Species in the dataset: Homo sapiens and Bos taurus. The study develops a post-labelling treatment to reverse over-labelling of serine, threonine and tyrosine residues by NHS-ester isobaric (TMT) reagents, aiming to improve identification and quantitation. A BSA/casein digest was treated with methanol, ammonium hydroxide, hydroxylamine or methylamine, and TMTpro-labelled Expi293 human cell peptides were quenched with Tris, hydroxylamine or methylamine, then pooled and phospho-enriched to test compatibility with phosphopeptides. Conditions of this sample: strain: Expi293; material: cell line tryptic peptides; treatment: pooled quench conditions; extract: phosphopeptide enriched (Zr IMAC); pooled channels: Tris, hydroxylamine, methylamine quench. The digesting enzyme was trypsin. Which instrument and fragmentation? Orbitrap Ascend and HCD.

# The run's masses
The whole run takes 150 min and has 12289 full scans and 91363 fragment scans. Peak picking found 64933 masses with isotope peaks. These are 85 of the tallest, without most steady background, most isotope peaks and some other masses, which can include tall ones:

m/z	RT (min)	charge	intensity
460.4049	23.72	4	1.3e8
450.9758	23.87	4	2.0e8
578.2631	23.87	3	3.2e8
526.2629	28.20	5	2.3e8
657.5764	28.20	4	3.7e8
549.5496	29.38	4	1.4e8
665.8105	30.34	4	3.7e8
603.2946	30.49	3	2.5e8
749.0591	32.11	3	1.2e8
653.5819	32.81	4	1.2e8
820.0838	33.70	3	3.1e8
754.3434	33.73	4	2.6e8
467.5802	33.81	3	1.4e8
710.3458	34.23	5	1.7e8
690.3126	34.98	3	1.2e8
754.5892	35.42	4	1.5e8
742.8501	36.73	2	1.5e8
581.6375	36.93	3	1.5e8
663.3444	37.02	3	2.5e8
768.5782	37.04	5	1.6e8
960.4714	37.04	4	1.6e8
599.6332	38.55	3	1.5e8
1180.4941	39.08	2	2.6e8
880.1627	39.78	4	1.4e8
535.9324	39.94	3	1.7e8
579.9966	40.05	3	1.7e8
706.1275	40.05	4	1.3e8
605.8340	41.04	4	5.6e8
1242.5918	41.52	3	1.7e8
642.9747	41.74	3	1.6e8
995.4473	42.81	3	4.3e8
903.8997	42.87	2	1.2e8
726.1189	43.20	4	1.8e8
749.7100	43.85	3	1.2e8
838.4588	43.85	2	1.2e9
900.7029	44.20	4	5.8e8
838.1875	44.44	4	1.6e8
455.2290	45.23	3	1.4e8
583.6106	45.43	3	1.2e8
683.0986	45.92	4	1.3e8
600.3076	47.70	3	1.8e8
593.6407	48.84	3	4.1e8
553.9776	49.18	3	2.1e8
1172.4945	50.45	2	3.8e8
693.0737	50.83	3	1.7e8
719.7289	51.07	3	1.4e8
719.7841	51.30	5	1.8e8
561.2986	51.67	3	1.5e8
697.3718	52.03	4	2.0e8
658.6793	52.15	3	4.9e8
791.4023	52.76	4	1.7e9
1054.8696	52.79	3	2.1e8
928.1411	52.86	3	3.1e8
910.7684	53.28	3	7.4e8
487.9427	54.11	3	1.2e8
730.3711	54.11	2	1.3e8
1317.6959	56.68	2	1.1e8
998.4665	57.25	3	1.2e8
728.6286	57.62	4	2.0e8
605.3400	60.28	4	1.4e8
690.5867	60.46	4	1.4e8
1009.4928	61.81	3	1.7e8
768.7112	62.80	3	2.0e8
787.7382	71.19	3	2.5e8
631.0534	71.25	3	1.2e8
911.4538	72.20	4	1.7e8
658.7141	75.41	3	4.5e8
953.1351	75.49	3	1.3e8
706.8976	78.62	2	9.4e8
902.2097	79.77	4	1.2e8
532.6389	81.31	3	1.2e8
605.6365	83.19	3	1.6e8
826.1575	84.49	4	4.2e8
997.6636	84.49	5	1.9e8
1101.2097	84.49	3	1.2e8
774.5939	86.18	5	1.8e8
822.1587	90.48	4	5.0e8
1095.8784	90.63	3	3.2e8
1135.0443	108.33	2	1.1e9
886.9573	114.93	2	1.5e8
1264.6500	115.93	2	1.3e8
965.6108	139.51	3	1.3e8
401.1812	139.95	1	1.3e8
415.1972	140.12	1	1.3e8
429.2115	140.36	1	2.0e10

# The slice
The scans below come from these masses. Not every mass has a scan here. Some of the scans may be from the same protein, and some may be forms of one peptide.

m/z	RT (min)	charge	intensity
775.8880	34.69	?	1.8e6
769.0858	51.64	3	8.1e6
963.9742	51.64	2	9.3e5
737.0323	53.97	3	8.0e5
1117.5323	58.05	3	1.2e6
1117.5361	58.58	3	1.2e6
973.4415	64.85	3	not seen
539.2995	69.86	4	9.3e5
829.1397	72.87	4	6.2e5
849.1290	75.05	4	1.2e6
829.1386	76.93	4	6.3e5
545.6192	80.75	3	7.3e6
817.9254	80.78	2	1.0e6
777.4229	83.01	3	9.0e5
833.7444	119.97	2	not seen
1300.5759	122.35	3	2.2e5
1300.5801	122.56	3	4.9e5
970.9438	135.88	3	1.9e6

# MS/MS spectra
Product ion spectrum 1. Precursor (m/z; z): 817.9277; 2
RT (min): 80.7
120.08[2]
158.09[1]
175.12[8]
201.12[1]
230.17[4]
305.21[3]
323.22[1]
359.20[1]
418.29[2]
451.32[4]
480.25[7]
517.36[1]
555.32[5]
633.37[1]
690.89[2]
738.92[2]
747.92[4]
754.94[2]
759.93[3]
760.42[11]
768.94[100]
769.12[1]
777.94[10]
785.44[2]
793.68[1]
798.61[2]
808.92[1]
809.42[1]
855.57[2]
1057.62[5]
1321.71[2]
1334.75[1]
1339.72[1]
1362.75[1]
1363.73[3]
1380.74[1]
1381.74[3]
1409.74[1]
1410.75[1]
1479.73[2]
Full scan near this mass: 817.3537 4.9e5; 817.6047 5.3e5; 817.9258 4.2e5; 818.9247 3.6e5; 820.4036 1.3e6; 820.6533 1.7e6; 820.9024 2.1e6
Rank 1: (tmtpro)-LVRLS(ph)SDSFAR
Confidence: moderate, 75%
Other possibilities: (tmtpro)-LVRLSS(ph)DSFAR - very low, 25%
The peaks do not settle the modification site.
Ion assignments, assuming the first:
120.08[2] imm F
158.09[1] y1-17
175.12[8] y1
201.12[1] ?
230.17[4] ?
305.21[3] ?
323.22[1] ?
359.20[1] ?
418.29[2] b1
451.32[4] ?
480.25[7] y4
517.36[1] b2
555.32[5] ?
633.37[1] ?
690.89[2] ?
738.92[2] ?
747.92[4] ?
754.94[2] ?
759.93[3] ?
760.42[11] ?
768.94[100] prec-98^2
769.12[1] ?
777.94[10] ?
785.44[2] ?
793.68[1] ?
798.61[2] ?
808.92[1] prec-18^2
809.42[1] prec-17^2
855.57[2] b5-98
1057.62[5] b7-98
1321.71[2] ?
1334.75[1] ?
1339.72[1] ?
1362.75[1] b10-98
1363.73[3] ?
1380.74[1] ?
1381.74[3] ?
1409.74[1] ?
1410.75[1] ?
1479.73[2] ?

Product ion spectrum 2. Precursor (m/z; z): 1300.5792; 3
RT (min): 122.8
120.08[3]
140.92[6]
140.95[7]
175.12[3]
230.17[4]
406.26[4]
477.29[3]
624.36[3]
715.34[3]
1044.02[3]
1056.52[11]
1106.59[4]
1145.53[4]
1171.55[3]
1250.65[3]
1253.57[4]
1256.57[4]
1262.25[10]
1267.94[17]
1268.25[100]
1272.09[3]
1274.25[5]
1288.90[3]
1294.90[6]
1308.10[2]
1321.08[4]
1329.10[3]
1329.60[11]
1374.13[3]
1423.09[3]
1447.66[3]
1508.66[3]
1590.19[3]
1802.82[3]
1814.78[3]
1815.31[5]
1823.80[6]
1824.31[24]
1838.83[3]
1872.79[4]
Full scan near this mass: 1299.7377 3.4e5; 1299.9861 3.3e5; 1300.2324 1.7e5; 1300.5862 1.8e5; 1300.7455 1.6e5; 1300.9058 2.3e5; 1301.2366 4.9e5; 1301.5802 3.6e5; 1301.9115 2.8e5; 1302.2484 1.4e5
Rank 1: (tmtpro)-TAFYNEDDS(ph)EEEQRQLLFEDTSLTFGTSSR
Confidence: high, 90%
Ion assignments:
120.08[3] imm F
140.92[6] ?
140.95[7] ?
175.12[3] y1
230.17[4] ?
406.26[4] b1
477.29[3] b2
624.36[3] b3
715.34[3] y13-18^2
1044.02[3] ?
1056.52[11] y10
1106.59[4] ?
1145.53[4] b7
1171.55[3] y11
1250.65[3] ?
1253.57[4] ?
1256.57[4] ?
1262.25[10] ?
1267.94[17] prec-98^3
1268.25[100] ?
1272.09[3] ?
1274.25[5] ?
1288.90[3] ?
1294.90[6] prec-17^3
1308.10[2] ?
1321.08[4] ?
1329.10[3] y23-98^2
1329.60[11] b9-98
1374.13[3] ?
1423.09[3] ?
1447.66[3] y13
1508.66[3] ?
1590.19[3] ?
1802.82[3] ?
1814.78[3] ?
1815.31[5] ?
1823.80[6] ?
1824.31[24] ?
1838.83[3] ?
1872.79[4] ?

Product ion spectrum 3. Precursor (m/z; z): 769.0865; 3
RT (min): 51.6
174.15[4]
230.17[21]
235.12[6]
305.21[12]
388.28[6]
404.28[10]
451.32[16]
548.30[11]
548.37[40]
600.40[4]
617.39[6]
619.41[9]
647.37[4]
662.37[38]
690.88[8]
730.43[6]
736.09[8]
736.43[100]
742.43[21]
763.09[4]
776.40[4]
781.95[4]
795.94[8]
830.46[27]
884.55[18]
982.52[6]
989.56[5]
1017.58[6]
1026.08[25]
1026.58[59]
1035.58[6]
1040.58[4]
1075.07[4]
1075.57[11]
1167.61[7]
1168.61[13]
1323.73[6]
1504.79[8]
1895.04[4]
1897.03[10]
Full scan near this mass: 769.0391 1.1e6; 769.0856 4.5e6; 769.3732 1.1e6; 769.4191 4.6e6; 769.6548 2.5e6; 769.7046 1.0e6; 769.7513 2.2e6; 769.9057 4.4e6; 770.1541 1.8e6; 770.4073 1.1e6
Rank 1: (tmtpro)-VNEEK(tmtpro)DGPIS(ph)PK(tmtpro)
Confidence: very high, 99%
Ion assignments:
174.15[4] ?
230.17[21] ?
235.12[6] ?
305.21[12] intact tag
388.28[6] ?
404.28[10] b1
451.32[16] y1
548.30[11] ?
548.37[40] y2
600.40[4] ?
617.39[6] y3-98
619.41[9] ?
647.37[4] b3
662.37[38] b6^2
690.88[8] b7^2
730.43[6] ?
736.09[8] ?
736.43[100] prec-98^3
742.43[21] ?
763.09[4] prec-18^3
776.40[4] b4
781.95[4] ?
795.94[8] b9^2
830.46[27] b10-98^2
884.55[18] y6-98
982.52[6] y6
989.56[5] ?
1017.58[6] ?
1026.08[25] ?
1026.58[59] ?
1035.58[6] ?
1040.58[4] ?
1075.07[4] ?
1075.57[11] ?
1167.61[7] ?
1168.61[13] ?
1323.73[6] b6
1504.79[8] ?
1895.04[4] ?
1897.03[10] ?

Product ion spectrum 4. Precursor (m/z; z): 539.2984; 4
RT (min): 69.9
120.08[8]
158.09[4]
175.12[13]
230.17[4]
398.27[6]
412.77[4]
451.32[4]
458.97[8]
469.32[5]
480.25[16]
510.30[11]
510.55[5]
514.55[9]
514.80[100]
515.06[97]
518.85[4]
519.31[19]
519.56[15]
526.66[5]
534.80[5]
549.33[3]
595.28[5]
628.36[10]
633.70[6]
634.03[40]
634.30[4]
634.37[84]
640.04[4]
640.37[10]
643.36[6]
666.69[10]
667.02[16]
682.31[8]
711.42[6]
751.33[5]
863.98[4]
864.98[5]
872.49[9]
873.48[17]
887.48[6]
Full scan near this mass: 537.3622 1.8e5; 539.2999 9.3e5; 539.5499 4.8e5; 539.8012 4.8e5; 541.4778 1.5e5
Rank 1: (tmtpro)-SK(tmtpro)LVRLS(ph)SDSFAR
Confidence: high, 90%
Other possibilities: (tmtpro)-SK(tmtpro)LVRLSS(ph)DSFAR - very low, 10%
The peaks do not settle the modification site.
Ion assignments, assuming the first:
120.08[8] imm F
158.09[4] y1-17
175.12[13] y1
230.17[4] ?
398.27[6] b5^3
412.77[4] b2^2
451.32[4] ?
458.97[8] ?
469.32[5] b3^2
480.25[16] y4
510.30[11] ?
510.55[5] ?
514.55[9] ?
514.80[100] prec-98^4
515.06[97] prec-98^4 iso1
518.85[4] b4^2
519.31[19] ?
519.56[15] ?
526.66[5] ?
534.80[5] prec-18^4
549.33[3] ?
595.28[5] y5
628.36[10] ?
633.70[6] ?
634.03[40] ?
634.30[4] ?
634.37[84] ?
640.04[4] ?
640.37[10] ?
643.36[6] ?
666.69[10] ?
667.02[16] ?
682.31[8] y6
711.42[6] ?
751.33[5] y7-98
863.98[4] ?
864.98[5] ?
872.49[9] b10-18^2
873.48[17] ?
887.48[6] ?

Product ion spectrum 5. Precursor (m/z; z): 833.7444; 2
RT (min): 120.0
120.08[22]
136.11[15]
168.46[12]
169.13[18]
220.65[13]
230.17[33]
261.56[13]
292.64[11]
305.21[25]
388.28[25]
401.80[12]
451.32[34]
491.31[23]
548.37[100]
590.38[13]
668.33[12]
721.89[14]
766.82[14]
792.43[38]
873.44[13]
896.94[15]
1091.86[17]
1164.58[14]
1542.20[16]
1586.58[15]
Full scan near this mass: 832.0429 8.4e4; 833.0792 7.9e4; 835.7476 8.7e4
Rank 1: unassigned

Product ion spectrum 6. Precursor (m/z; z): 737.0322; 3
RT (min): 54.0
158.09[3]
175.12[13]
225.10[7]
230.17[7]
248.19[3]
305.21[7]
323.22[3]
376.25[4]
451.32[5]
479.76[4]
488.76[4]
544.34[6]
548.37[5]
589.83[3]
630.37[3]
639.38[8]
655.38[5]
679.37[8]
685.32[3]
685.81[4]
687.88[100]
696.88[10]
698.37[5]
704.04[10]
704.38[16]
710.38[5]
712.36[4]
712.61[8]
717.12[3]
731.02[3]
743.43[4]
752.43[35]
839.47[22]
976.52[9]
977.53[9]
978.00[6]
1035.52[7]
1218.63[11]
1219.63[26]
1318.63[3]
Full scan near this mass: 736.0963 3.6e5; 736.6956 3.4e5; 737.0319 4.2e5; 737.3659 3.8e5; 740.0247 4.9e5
Rank 1: (tmtpro)-GS(ph)ISSTSEVHSPPNVGLR picked at isotope +1
Confidence: low, 40%
Other possibilities: (tmtpro)-GSISS(ph)TSEVHSPPNVGLR picked at isotope +1 - very low, 15%; (tmtpro)-GSISSTS(ph)EVHSPPNVGLR picked at isotope +1 - very low, 15%; (tmtpro)-GSIS(ph)STSEVHSPPNVGLR picked at isotope +1 - very low, 10%
The peaks do not settle the modification site.
Ion assignments, assuming the first:
158.09[3] y1-17
175.12[13] y1
225.10[7] ?
230.17[7] ?
248.19[3] ?
305.21[7] intact tag
323.22[3] ?
376.25[4] ?
451.32[5] ?
479.76[4] y9-18^2
488.76[4] y9^2
544.34[6] b3-98
548.37[5] ?
589.83[3] ?
630.37[3] ?
639.38[8] ?
655.38[5] y6
679.37[8] ?
685.32[3] b10^2
685.81[4] b10^2 iso1
687.88[100] ?
696.88[10] ?
698.37[5] ?
704.04[10] prec-98^3
704.38[16] prec-98^3 iso1
710.38[5] ?
712.36[4] ?
712.61[8] ?
717.12[3] ?
731.02[3] prec-17^3
743.43[4] ?
752.43[35] y7
839.47[22] y8
976.52[9] y9
977.53[9] y9 iso1
978.00[6] ?
1035.52[7] b8-98
1218.63[11] ?
1219.63[26] ?
1318.63[3] ?

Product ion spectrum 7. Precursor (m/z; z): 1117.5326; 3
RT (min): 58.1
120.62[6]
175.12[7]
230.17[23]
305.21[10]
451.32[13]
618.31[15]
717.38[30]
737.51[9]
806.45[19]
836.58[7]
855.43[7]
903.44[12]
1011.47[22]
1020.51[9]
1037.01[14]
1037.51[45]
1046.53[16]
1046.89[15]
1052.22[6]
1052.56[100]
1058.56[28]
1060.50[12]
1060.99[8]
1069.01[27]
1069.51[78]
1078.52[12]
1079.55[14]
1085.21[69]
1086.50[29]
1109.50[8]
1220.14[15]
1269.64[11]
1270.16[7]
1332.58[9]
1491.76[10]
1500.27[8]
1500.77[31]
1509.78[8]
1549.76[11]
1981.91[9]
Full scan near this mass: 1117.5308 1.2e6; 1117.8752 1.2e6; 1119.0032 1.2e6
Rank 1: (tmtpro)-K(tmtpro)VLS(ph)DS(ph)EDEEK(tmtpro)DADVPGTSTR
Confidence: high, 90%
Ion assignments:
120.62[6] ?
175.12[7] y1
230.17[23] ?
305.21[10] intact tag
451.32[13] ?
618.31[15] y6
717.38[30] y7
737.51[9] b1
806.45[19] ?
836.58[7] b2
855.43[7] ?
903.44[12] y9
1011.47[22] y16-98^2
1020.51[9] ?
1037.01[14] ?
1037.51[45] ?
1046.53[16] ?
1046.89[15] ?
1052.22[6] ?
1052.56[100] ?
1058.56[28] ?
1060.50[12] ?
1060.99[8] ?
1069.01[27] ?
1069.51[78] ?
1078.52[12] ?
1079.55[14] ?
1085.21[69] ?
1086.50[29] ?
1109.50[8] ?
1220.14[15] ?
1269.64[11] ?
1270.16[7] ?
1332.58[9] ?
1491.76[10] ?
1500.27[8] ?
1500.77[31] ?
1509.78[8] ?
1549.76[11] ?
1981.91[9] ?

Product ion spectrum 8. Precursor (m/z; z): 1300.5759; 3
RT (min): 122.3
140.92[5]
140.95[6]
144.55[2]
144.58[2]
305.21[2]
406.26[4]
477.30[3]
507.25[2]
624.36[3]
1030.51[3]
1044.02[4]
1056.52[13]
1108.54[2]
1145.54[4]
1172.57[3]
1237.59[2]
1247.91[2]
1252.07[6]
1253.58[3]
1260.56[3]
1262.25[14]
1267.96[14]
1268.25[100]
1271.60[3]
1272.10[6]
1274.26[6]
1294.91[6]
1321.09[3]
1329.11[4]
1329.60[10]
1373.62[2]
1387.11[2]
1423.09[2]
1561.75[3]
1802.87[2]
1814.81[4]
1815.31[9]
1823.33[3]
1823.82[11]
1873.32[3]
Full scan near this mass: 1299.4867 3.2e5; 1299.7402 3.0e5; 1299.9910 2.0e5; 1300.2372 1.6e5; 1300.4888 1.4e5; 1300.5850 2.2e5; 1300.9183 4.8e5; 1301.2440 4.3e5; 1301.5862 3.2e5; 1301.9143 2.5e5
Same precursor as scan 2 and at about the same time. Recurring here: that scan's b1, b2, b3, b7 and y10.
Rank 1: (tmtpro)-TAFYNEDDS(ph)EEEQRQLLFEDTSLTFGTSSR
Confidence: high, 90%
Ion assignments:
140.92[5] ?
140.95[6] ?
144.55[2] ?
144.58[2] ?
305.21[2] intact tag
406.26[4] b1
477.30[3] b2
507.25[2] y5
624.36[3] b3
1030.51[3] b6
1044.02[4] ?
1056.52[13] y10
1108.54[2] ?
1145.54[4] b7
1172.57[3] y20^2
1237.59[2] ?
1247.91[2] ?
1252.07[6] ?
1253.58[3] ?
1260.56[3] b8
1262.25[14] ?
1267.96[14] ?
1268.25[100] ?
1271.60[3] y22-98^2
1272.10[6] y22-98^2 iso1
1274.26[6] ?
1294.91[6] prec-17^3
1321.09[3] ?
1329.11[4] y23-98^2
1329.60[10] ?
1373.62[2] b20-98^2
1387.11[2] ?
1423.09[2] ?
1561.75[3] ?
1802.87[2] ?
1814.81[4] ?
1815.31[9] ?
1823.33[3] ?
1823.82[11] ?
1873.32[3] ?

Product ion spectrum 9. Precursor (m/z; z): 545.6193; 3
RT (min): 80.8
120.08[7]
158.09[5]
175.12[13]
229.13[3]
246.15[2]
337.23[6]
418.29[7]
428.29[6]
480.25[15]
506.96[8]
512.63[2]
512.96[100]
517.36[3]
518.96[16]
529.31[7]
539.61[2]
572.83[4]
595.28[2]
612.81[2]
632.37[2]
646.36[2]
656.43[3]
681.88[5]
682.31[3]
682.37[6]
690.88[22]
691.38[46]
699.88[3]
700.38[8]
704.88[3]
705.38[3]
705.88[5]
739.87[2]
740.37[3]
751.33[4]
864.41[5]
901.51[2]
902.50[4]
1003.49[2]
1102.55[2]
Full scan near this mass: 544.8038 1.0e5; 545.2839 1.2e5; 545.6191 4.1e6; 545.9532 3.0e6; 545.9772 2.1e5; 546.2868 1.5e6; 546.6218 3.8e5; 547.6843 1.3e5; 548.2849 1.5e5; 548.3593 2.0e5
Compared with scan 4, this peptide measures about 519.33 Da lighter. Recurring here: scan 4's y1, y4, y5 and y6.
Rank 1: (tmtpro)-LVRLS(ph)SDSFAR
Confidence: very high, 99%
Ion assignments:
120.08[7] imm F
158.09[5] y1-17
175.12[13] y1
229.13[3] y2-17
246.15[2] y2
337.23[6] b3^2
418.29[7] b1
428.29[6] b5-98^2
480.25[15] y4
506.96[8] ?
512.63[2] ?
512.96[100] prec-98^3
517.36[3] b2
518.96[16] ?
529.31[7] b7-98^2
539.61[2] prec-18^3
572.83[4] b8-98^2
595.28[2] y5
612.81[2] b8-18^2
632.37[2] ?
646.36[2] b9-98^2
656.43[3] b3-17
681.88[5] b10-98^2
682.31[3] y6
682.37[6] ?
690.88[22] ?
691.38[46] ?
699.88[3] ?
700.38[8] ?
704.88[3] ?
705.38[3] ?
705.88[5] ?
739.87[2] ?
740.37[3] ?
751.33[4] y7-98
864.41[5] y8-98
901.51[2] ?
902.50[4] ?
1003.49[2] ?
1102.55[2] ?

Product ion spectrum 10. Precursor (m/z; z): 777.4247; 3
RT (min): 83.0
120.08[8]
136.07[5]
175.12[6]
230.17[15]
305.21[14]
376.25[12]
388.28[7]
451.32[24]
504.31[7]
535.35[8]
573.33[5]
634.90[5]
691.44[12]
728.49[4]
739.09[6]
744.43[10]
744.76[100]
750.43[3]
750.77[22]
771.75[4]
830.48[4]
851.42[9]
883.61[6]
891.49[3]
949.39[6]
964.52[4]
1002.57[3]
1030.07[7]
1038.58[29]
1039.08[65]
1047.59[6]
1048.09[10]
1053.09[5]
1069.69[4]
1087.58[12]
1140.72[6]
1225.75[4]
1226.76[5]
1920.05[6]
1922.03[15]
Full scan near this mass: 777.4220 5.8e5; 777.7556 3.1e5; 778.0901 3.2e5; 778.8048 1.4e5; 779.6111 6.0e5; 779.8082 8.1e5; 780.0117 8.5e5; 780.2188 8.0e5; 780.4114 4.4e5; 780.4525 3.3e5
Rank 1: (tmtpro)-AQS(ph)YDIQAWK(tmtpro)K(tmtpro)
Confidence: very high, 99%
Ion assignments:
120.08[8] ?
136.07[5] imm Y
175.12[6] ?
230.17[15] ?
305.21[14] intact tag
376.25[12] b1
388.28[7] ?
451.32[24] y1
504.31[7] b2
535.35[8] y3^2
573.33[5] b3-98
634.90[5] y5^2
691.44[12] y6^2
728.49[4] ?
739.09[6] ?
744.43[10] ?
744.76[100] prec-98^3
750.43[3] ?
750.77[22] ?
771.75[4] prec-17^3
830.48[4] y8^2
851.42[9] b5-98
883.61[6] y2
891.49[3] b10-98^2
949.39[6] b5
964.52[4] ?
1002.57[3] ?
1030.07[7] ?
1038.58[29] ?
1039.08[65] ?
1047.59[6] ?
1048.09[10] ?
1053.09[5] ?
1069.69[4] y3
1087.58[12] ?
1140.72[6] y4
1225.75[4] ?
1226.76[5] ?
1920.05[6] ?
1922.03[15] ?

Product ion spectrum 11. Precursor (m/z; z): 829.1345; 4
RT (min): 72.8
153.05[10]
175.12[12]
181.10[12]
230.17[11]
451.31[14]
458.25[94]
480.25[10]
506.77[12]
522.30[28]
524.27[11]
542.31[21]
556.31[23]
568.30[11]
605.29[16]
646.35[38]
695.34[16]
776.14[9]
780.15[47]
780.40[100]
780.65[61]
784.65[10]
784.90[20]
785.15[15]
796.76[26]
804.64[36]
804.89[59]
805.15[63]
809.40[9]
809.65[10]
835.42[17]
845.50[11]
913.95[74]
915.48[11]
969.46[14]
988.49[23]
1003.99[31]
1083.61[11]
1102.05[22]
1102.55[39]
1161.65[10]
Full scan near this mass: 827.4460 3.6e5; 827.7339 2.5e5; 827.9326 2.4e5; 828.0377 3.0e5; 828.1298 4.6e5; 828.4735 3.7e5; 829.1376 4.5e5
Rank 1: (tmtpro)-RGEAAGS(ph)PVPT(ph)PPRSPAQEEPTDFLSR
Confidence: low, 45%
Other possibilities: (tmtpro)-RGEAAGS(ph)PVPTPPRS(ph)PAQEEPTDFLSR - low, 45%
The peaks do not settle the modification site.
Ion assignments, assuming the first:
153.05[10] ?
175.12[12] y1
181.10[12] ?
230.17[11] ?
451.31[14] ?
458.25[94] b7-98^2
480.25[10] ?
506.77[12] b8-98^2
522.30[28] y4
524.27[11] ?
542.31[21] ?
556.31[23] b9-98^2
568.30[11] ?
605.29[16] b9^2
646.35[38] ?
695.34[16] y12^2
776.14[9] ?
780.15[47] ?
780.40[100] ?
780.65[61] ?
784.65[10] ?
784.90[20] ?
785.15[15] ?
796.76[26] ?
804.64[36] prec-98^4
804.89[59] prec-98^4 iso1
805.15[63] prec-98^4 iso2
809.40[9] ?
809.65[10] ?
835.42[17] y7
845.50[11] ?
913.95[74] y16^2
915.48[11] ?
969.46[14] ?
988.49[23] ?
1003.99[31] y18-98^2
1083.61[11] ?
1102.05[22] y20-98^2
1102.55[39] y20-98^2 iso1
1161.65[10] ?

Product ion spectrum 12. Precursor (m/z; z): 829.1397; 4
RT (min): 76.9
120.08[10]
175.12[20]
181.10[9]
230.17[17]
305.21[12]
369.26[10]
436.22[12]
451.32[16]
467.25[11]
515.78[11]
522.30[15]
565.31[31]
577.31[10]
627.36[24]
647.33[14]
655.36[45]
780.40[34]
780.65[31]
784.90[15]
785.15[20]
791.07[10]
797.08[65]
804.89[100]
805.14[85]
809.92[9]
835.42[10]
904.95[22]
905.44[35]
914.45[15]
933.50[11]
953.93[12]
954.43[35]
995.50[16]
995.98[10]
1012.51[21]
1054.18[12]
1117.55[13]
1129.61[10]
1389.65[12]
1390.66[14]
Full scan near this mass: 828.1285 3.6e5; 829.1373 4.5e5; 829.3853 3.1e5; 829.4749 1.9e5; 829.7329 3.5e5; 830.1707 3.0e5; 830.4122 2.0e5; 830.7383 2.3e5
Rank 1: (tmtpro)-RGEAAGSPVPT(ph)PPRS(ph)PAQEEPTDFLSR
Confidence: high, 90%
Ion assignments:
120.08[10] imm F
175.12[20] y1
181.10[9] ?
230.17[17] ?
305.21[12] intact tag
369.26[10] ?
436.22[12] ?
451.32[16] ?
467.25[11] b7^2
515.78[11] b8^2
522.30[15] y4
565.31[31] b9^2
577.31[10] ?
627.36[24] ?
647.33[14] ?
655.36[45] b11-98^2
780.40[34] ?
780.65[31] ?
784.90[15] ?
785.15[20] ?
791.07[10] ?
797.08[65] ?
804.89[100] ?
805.14[85] ?
809.92[9] ?
835.42[10] y7
904.95[22] y16-98^2
905.44[35] y16-98^2 iso1
914.45[15] ?
933.50[11] b7
953.93[12] y16^2
954.43[35] b15-17^2
995.50[16] ?
995.98[10] ?
1012.51[21] ?
1054.18[12] ?
1117.55[13] ?
1129.61[10] b9
1389.65[12] y12
1390.66[14] b11-17

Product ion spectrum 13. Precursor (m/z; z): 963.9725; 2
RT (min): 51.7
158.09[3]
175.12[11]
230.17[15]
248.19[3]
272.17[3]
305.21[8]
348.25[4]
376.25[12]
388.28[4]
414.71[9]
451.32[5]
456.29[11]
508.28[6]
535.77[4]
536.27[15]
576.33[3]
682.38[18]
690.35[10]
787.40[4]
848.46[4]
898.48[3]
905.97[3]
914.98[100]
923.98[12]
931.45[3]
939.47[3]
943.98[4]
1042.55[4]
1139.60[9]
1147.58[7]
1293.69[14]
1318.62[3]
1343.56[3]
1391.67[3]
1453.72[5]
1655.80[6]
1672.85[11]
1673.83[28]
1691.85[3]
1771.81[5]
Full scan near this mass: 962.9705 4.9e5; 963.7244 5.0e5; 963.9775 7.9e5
Rank 1: (tmtpro)-AC(cam)PGPPPPS(ph)PEPLAR
Confidence: very high, 99%
Ion assignments:
158.09[3] y1-17
175.12[11] y1
230.17[15] ?
248.19[3] ?
272.17[3] ?
305.21[8] intact tag
348.25[4] a1
376.25[12] b1
388.28[4] ?
414.71[9] ?
451.32[5] ?
456.29[11] y4
508.28[6] a2
535.77[4] ?
536.27[15] b2
576.33[3] ?
682.38[18] y6
690.35[10] b4
787.40[4] b5
848.46[4] y8-98
898.48[3] ?
905.97[3] ?
914.98[100] prec-98^2
923.98[12] ?
931.45[3] ?
939.47[3] ?
943.98[4] ?
1042.55[4] y10-98
1139.60[9] y11-98
1147.58[7] b9-98
1293.69[14] y13-98
1318.62[3] ?
1343.56[3] ?
1391.67[3] y13
1453.72[5] y14-98
1655.80[6] ?
1672.85[11] ?
1673.83[28] ?
1691.85[3] ?
1771.81[5] ?

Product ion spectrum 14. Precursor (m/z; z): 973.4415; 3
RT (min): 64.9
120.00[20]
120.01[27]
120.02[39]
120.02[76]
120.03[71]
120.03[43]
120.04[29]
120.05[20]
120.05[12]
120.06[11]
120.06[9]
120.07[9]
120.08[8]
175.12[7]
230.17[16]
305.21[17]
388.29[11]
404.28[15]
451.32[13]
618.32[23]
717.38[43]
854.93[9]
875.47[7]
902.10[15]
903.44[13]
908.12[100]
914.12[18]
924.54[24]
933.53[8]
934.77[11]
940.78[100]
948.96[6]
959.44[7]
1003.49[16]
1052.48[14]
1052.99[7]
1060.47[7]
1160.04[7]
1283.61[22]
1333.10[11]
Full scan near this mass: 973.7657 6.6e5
Compared with scan 7, the neutral mass is about 432.27 Da lighter. Recurring here: that scan's y1, y6, y7 and y9.
Rank 1: (tmtpro)-VLS(ph)DS(ph)EDEEK(tmtpro)DADVPGTSTR
Confidence: high, 90%
Ion assignments:
120.00[20] ?
120.01[27] ?
120.02[39] ?
120.02[76] ?
120.03[71] ?
120.03[43] ?
120.04[29] ?
120.05[20] ?
120.05[12] ?
120.06[11] ?
120.06[9] ?
120.07[9] ?
120.08[8] ?
175.12[7] y1
230.17[16] ?
305.21[17] intact tag
388.29[11] ?
404.28[15] b1
451.32[13] ?
618.32[23] y6
717.38[43] y7
854.93[9] y13^2
875.47[7] ?
902.10[15] ?
903.44[13] y9
908.12[100] ?
914.12[18] ?
924.54[24] ?
933.53[8] ?
934.77[11] ?
940.78[100] prec-98^3
948.96[6] ?
959.44[7] b11-98^2
1003.49[16] ?
1052.48[14] b13-98^2
1052.99[7] ?
1060.47[7] y16^2
1160.04[7] ?
1283.61[22] ?
1333.10[11] ?

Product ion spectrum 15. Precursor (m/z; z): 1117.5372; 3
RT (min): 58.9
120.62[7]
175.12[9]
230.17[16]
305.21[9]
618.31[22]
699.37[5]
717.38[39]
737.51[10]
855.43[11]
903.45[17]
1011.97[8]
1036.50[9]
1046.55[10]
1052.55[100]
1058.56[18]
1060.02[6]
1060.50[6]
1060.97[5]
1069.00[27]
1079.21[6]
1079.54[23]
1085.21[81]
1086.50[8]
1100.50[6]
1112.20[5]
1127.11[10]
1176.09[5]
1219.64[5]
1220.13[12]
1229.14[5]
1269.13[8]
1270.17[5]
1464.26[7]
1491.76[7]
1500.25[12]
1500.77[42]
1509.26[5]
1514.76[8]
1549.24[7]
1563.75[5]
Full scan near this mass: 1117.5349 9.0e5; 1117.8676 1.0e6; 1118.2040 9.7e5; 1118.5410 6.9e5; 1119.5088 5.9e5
The same precursor as scan 7. Shared peaks include that scan's b1, y1, y6, y7 and y9.
Rank 1: (tmtpro)-K(tmtpro)VLS(ph)DS(ph)EDEEK(tmtpro)DADVPGTSTR
Confidence: high, 90%
Ion assignments:
120.62[7] ?
175.12[9] y1
230.17[16] ?
305.21[9] intact tag
618.31[22] y6
699.37[5] y7-18
717.38[39] y7
737.51[10] b1
855.43[11] ?
903.45[17] y9
1011.97[8] ?
1036.50[9] ?
1046.55[10] ?
1052.55[100] ?
1058.56[18] ?
1060.02[6] ?
1060.50[6] ?
1060.97[5] ?
1069.00[27] ?
1079.21[6] ?
1079.54[23] ?
1085.21[81] ?
1086.50[8] ?
1100.50[6] ?
1112.20[5] ?
1127.11[10] ?
1176.09[5] ?
1219.64[5] ?
1220.13[12] ?
1229.14[5] ?
1269.13[8] ?
1270.17[5] ?
1464.26[7] ?
1491.76[7] ?
1500.25[12] ?
1500.77[42] ?
1509.26[5] ?
1514.76[8] ?
1549.24[7] ?
1563.75[5] ?

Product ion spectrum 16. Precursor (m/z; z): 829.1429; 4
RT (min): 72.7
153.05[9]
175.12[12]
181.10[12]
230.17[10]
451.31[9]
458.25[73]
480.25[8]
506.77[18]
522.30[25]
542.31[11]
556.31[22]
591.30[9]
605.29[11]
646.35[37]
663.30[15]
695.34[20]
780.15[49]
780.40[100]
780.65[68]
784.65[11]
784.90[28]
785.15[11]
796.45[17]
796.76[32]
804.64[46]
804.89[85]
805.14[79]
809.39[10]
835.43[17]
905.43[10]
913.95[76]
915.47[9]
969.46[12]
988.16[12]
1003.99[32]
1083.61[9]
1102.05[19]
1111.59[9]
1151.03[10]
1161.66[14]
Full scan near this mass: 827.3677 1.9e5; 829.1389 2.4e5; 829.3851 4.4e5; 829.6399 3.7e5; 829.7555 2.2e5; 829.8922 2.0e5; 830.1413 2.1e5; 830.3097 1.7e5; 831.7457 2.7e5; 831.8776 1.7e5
Same precursor as scan 12, but 4 min earlier. A modification may sit on another residue here, which would move the fragments between the two sites. Shared peaks include scan 12's y1, y4 and y7.
Rank 1: (tmtpro)-RGEAAGS(ph)PVPT(ph)PPRSPAQEEPTDFLSR
Confidence: low, 50%
Other possibilities: (tmtpro)-RGEAAGS(ph)PVPTPPRS(ph)PAQEEPTDFLSR - very low, 35%
The peaks do not settle the modification site.
Ion assignments, assuming the first:
153.05[9] ?
175.12[12] y1
181.10[12] ?
230.17[10] ?
451.31[9] ?
458.25[73] b7-98^2
480.25[8] ?
506.77[18] b8-98^2
522.30[25] y4
542.31[11] ?
556.31[22] b9-98^2
591.30[9] ?
605.29[11] b9^2
646.35[37] ?
663.30[15] ?
695.34[20] y12^2
780.15[49] ?
780.40[100] ?
780.65[68] ?
784.65[11] ?
784.90[28] ?
785.15[11] ?
796.45[17] ?
796.76[32] ?
804.64[46] prec-98^4
804.89[85] prec-98^4 iso1
805.14[79] prec-98^4 iso2
809.39[10] ?
835.43[17] y7
905.43[10] y16-17^2
913.95[76] y16^2
915.47[9] ?
969.46[12] ?
988.16[12] ?
1003.99[32] y18-98^2
1083.61[9] ?
1102.05[19] y20-98^2
1111.59[9] b9-98
1151.03[10] y20^2
1161.66[14] ?

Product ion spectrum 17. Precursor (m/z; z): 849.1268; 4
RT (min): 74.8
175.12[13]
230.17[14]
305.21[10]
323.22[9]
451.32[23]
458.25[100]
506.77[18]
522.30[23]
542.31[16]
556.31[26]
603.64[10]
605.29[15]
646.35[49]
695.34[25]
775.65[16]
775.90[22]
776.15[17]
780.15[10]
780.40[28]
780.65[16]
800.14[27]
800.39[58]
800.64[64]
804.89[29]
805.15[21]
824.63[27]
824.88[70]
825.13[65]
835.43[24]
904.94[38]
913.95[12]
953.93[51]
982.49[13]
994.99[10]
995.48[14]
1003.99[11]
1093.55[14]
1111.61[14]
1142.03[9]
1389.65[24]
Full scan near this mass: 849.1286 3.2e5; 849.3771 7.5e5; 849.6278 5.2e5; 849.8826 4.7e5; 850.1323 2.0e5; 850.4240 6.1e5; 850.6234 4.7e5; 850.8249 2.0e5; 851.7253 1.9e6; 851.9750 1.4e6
Relative to scan 12, this peptide measures about 79.95 Da heavier. The peaks in common include that scan's y1, y4, y7, y12 and y16^2. Moved by the same mass, divided by the ion's charge: that scan's b9^2 to 605.29.
Rank 1: (tmtpro)-RGEAAGS(ph)PVPT(ph)PPRS(ph)PAQEEPTDFLSR
Confidence: high, 85%
Ion assignments:
175.12[13] y1
230.17[14] ?
305.21[10] intact tag
323.22[9] ?
451.32[23] ?
458.25[100] b7-98^2
506.77[18] b8-98^2
522.30[23] y4
542.31[16] ?
556.31[26] b9-98^2
603.64[10] ?
605.29[15] b9^2
646.35[49] ?
695.34[25] ?
775.65[16] ?
775.90[22] ?
776.15[17] ?
780.15[10] ?
780.40[28] ?
780.65[16] ?
800.14[27] ?
800.39[58] ?
800.64[64] ?
804.89[29] ?
805.15[21] ?
824.63[27] prec-98^4
824.88[70] prec-98^4 iso1
825.13[65] prec-98^4 iso2
835.43[24] y7
904.94[38] y16-98^2
913.95[12] ?
953.93[51] y16^2
982.49[13] ?
994.99[10] ?
995.48[14] ?
1003.99[11] ?
1093.55[14] ?
1111.61[14] b9-98
1142.03[9] y20-98^2
1389.65[24] y12

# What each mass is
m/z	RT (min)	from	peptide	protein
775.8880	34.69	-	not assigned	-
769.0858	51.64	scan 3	(tmtpro)-VNEEK(tmtpro)DGPIS(ph)PK(tmtpro)	PHIP
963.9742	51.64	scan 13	(tmtpro)-AC(cam)PGPPPPS(ph)PEPLAR	BCL2L12
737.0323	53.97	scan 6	(tmtpro)-GS(ph)ISSTSEVHSPPNVGLR picked at isotope +1 (site uncertain)	PHIP
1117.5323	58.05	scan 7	(tmtpro)-K(tmtpro)VLS(ph)DS(ph)EDEEK(tmtpro)DADVPGTSTR	PHIP
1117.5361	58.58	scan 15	(tmtpro)-K(tmtpro)VLS(ph)DS(ph)EDEEK(tmtpro)DADVPGTSTR	PHIP
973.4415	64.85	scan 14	(tmtpro)-VLS(ph)DS(ph)EDEEK(tmtpro)DADVPGTSTR	PHIP
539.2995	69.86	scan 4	(tmtpro)-SK(tmtpro)LVRLS(ph)SDSFAR (site uncertain)	BCL2L12
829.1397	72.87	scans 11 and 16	(tmtpro)-RGEAAGS(ph)PVPT(ph)PPRSPAQEEPTDFLSR (site uncertain)	BCL2L12
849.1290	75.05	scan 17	(tmtpro)-RGEAAGS(ph)PVPT(ph)PPRS(ph)PAQEEPTDFLSR	BCL2L12
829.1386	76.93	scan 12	(tmtpro)-RGEAAGSPVPT(ph)PPRS(ph)PAQEEPTDFLSR	BCL2L12
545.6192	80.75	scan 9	(tmtpro)-LVRLS(ph)SDSFAR	BCL2L12
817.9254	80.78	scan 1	(tmtpro)-LVRLS(ph)SDSFAR (site uncertain)	BCL2L12
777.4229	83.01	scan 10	(tmtpro)-AQS(ph)YDIQAWK(tmtpro)K(tmtpro)	PHIP
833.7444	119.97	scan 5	not assigned	-
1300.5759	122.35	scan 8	(tmtpro)-TAFYNEDDS(ph)EEEQRQLLFEDTSLTFGTSSR	PHIP
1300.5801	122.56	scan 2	(tmtpro)-TAFYNEDDS(ph)EEEQRQLLFEDTSLTFGTSSR	PHIP
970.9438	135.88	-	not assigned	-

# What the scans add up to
- Scans 1, 4, 9, 11, 12, 13, 16 and 17: 4 peptides of Bcl-2-like protein 12 (BCL2L12, Q9HB09). These scans cover residues 23-49, 152-164 and 181-195 of its 250 residues.
- Scans 2, 3, 6, 7, 8, 10, 14 and 15: 6 peptides of PH-interacting protein (PHIP, Q8WWQ0). These scans cover residues 673-690, 902-913, 1278-1298, 1313-1323 and 1775-1804 of its 1821 residues.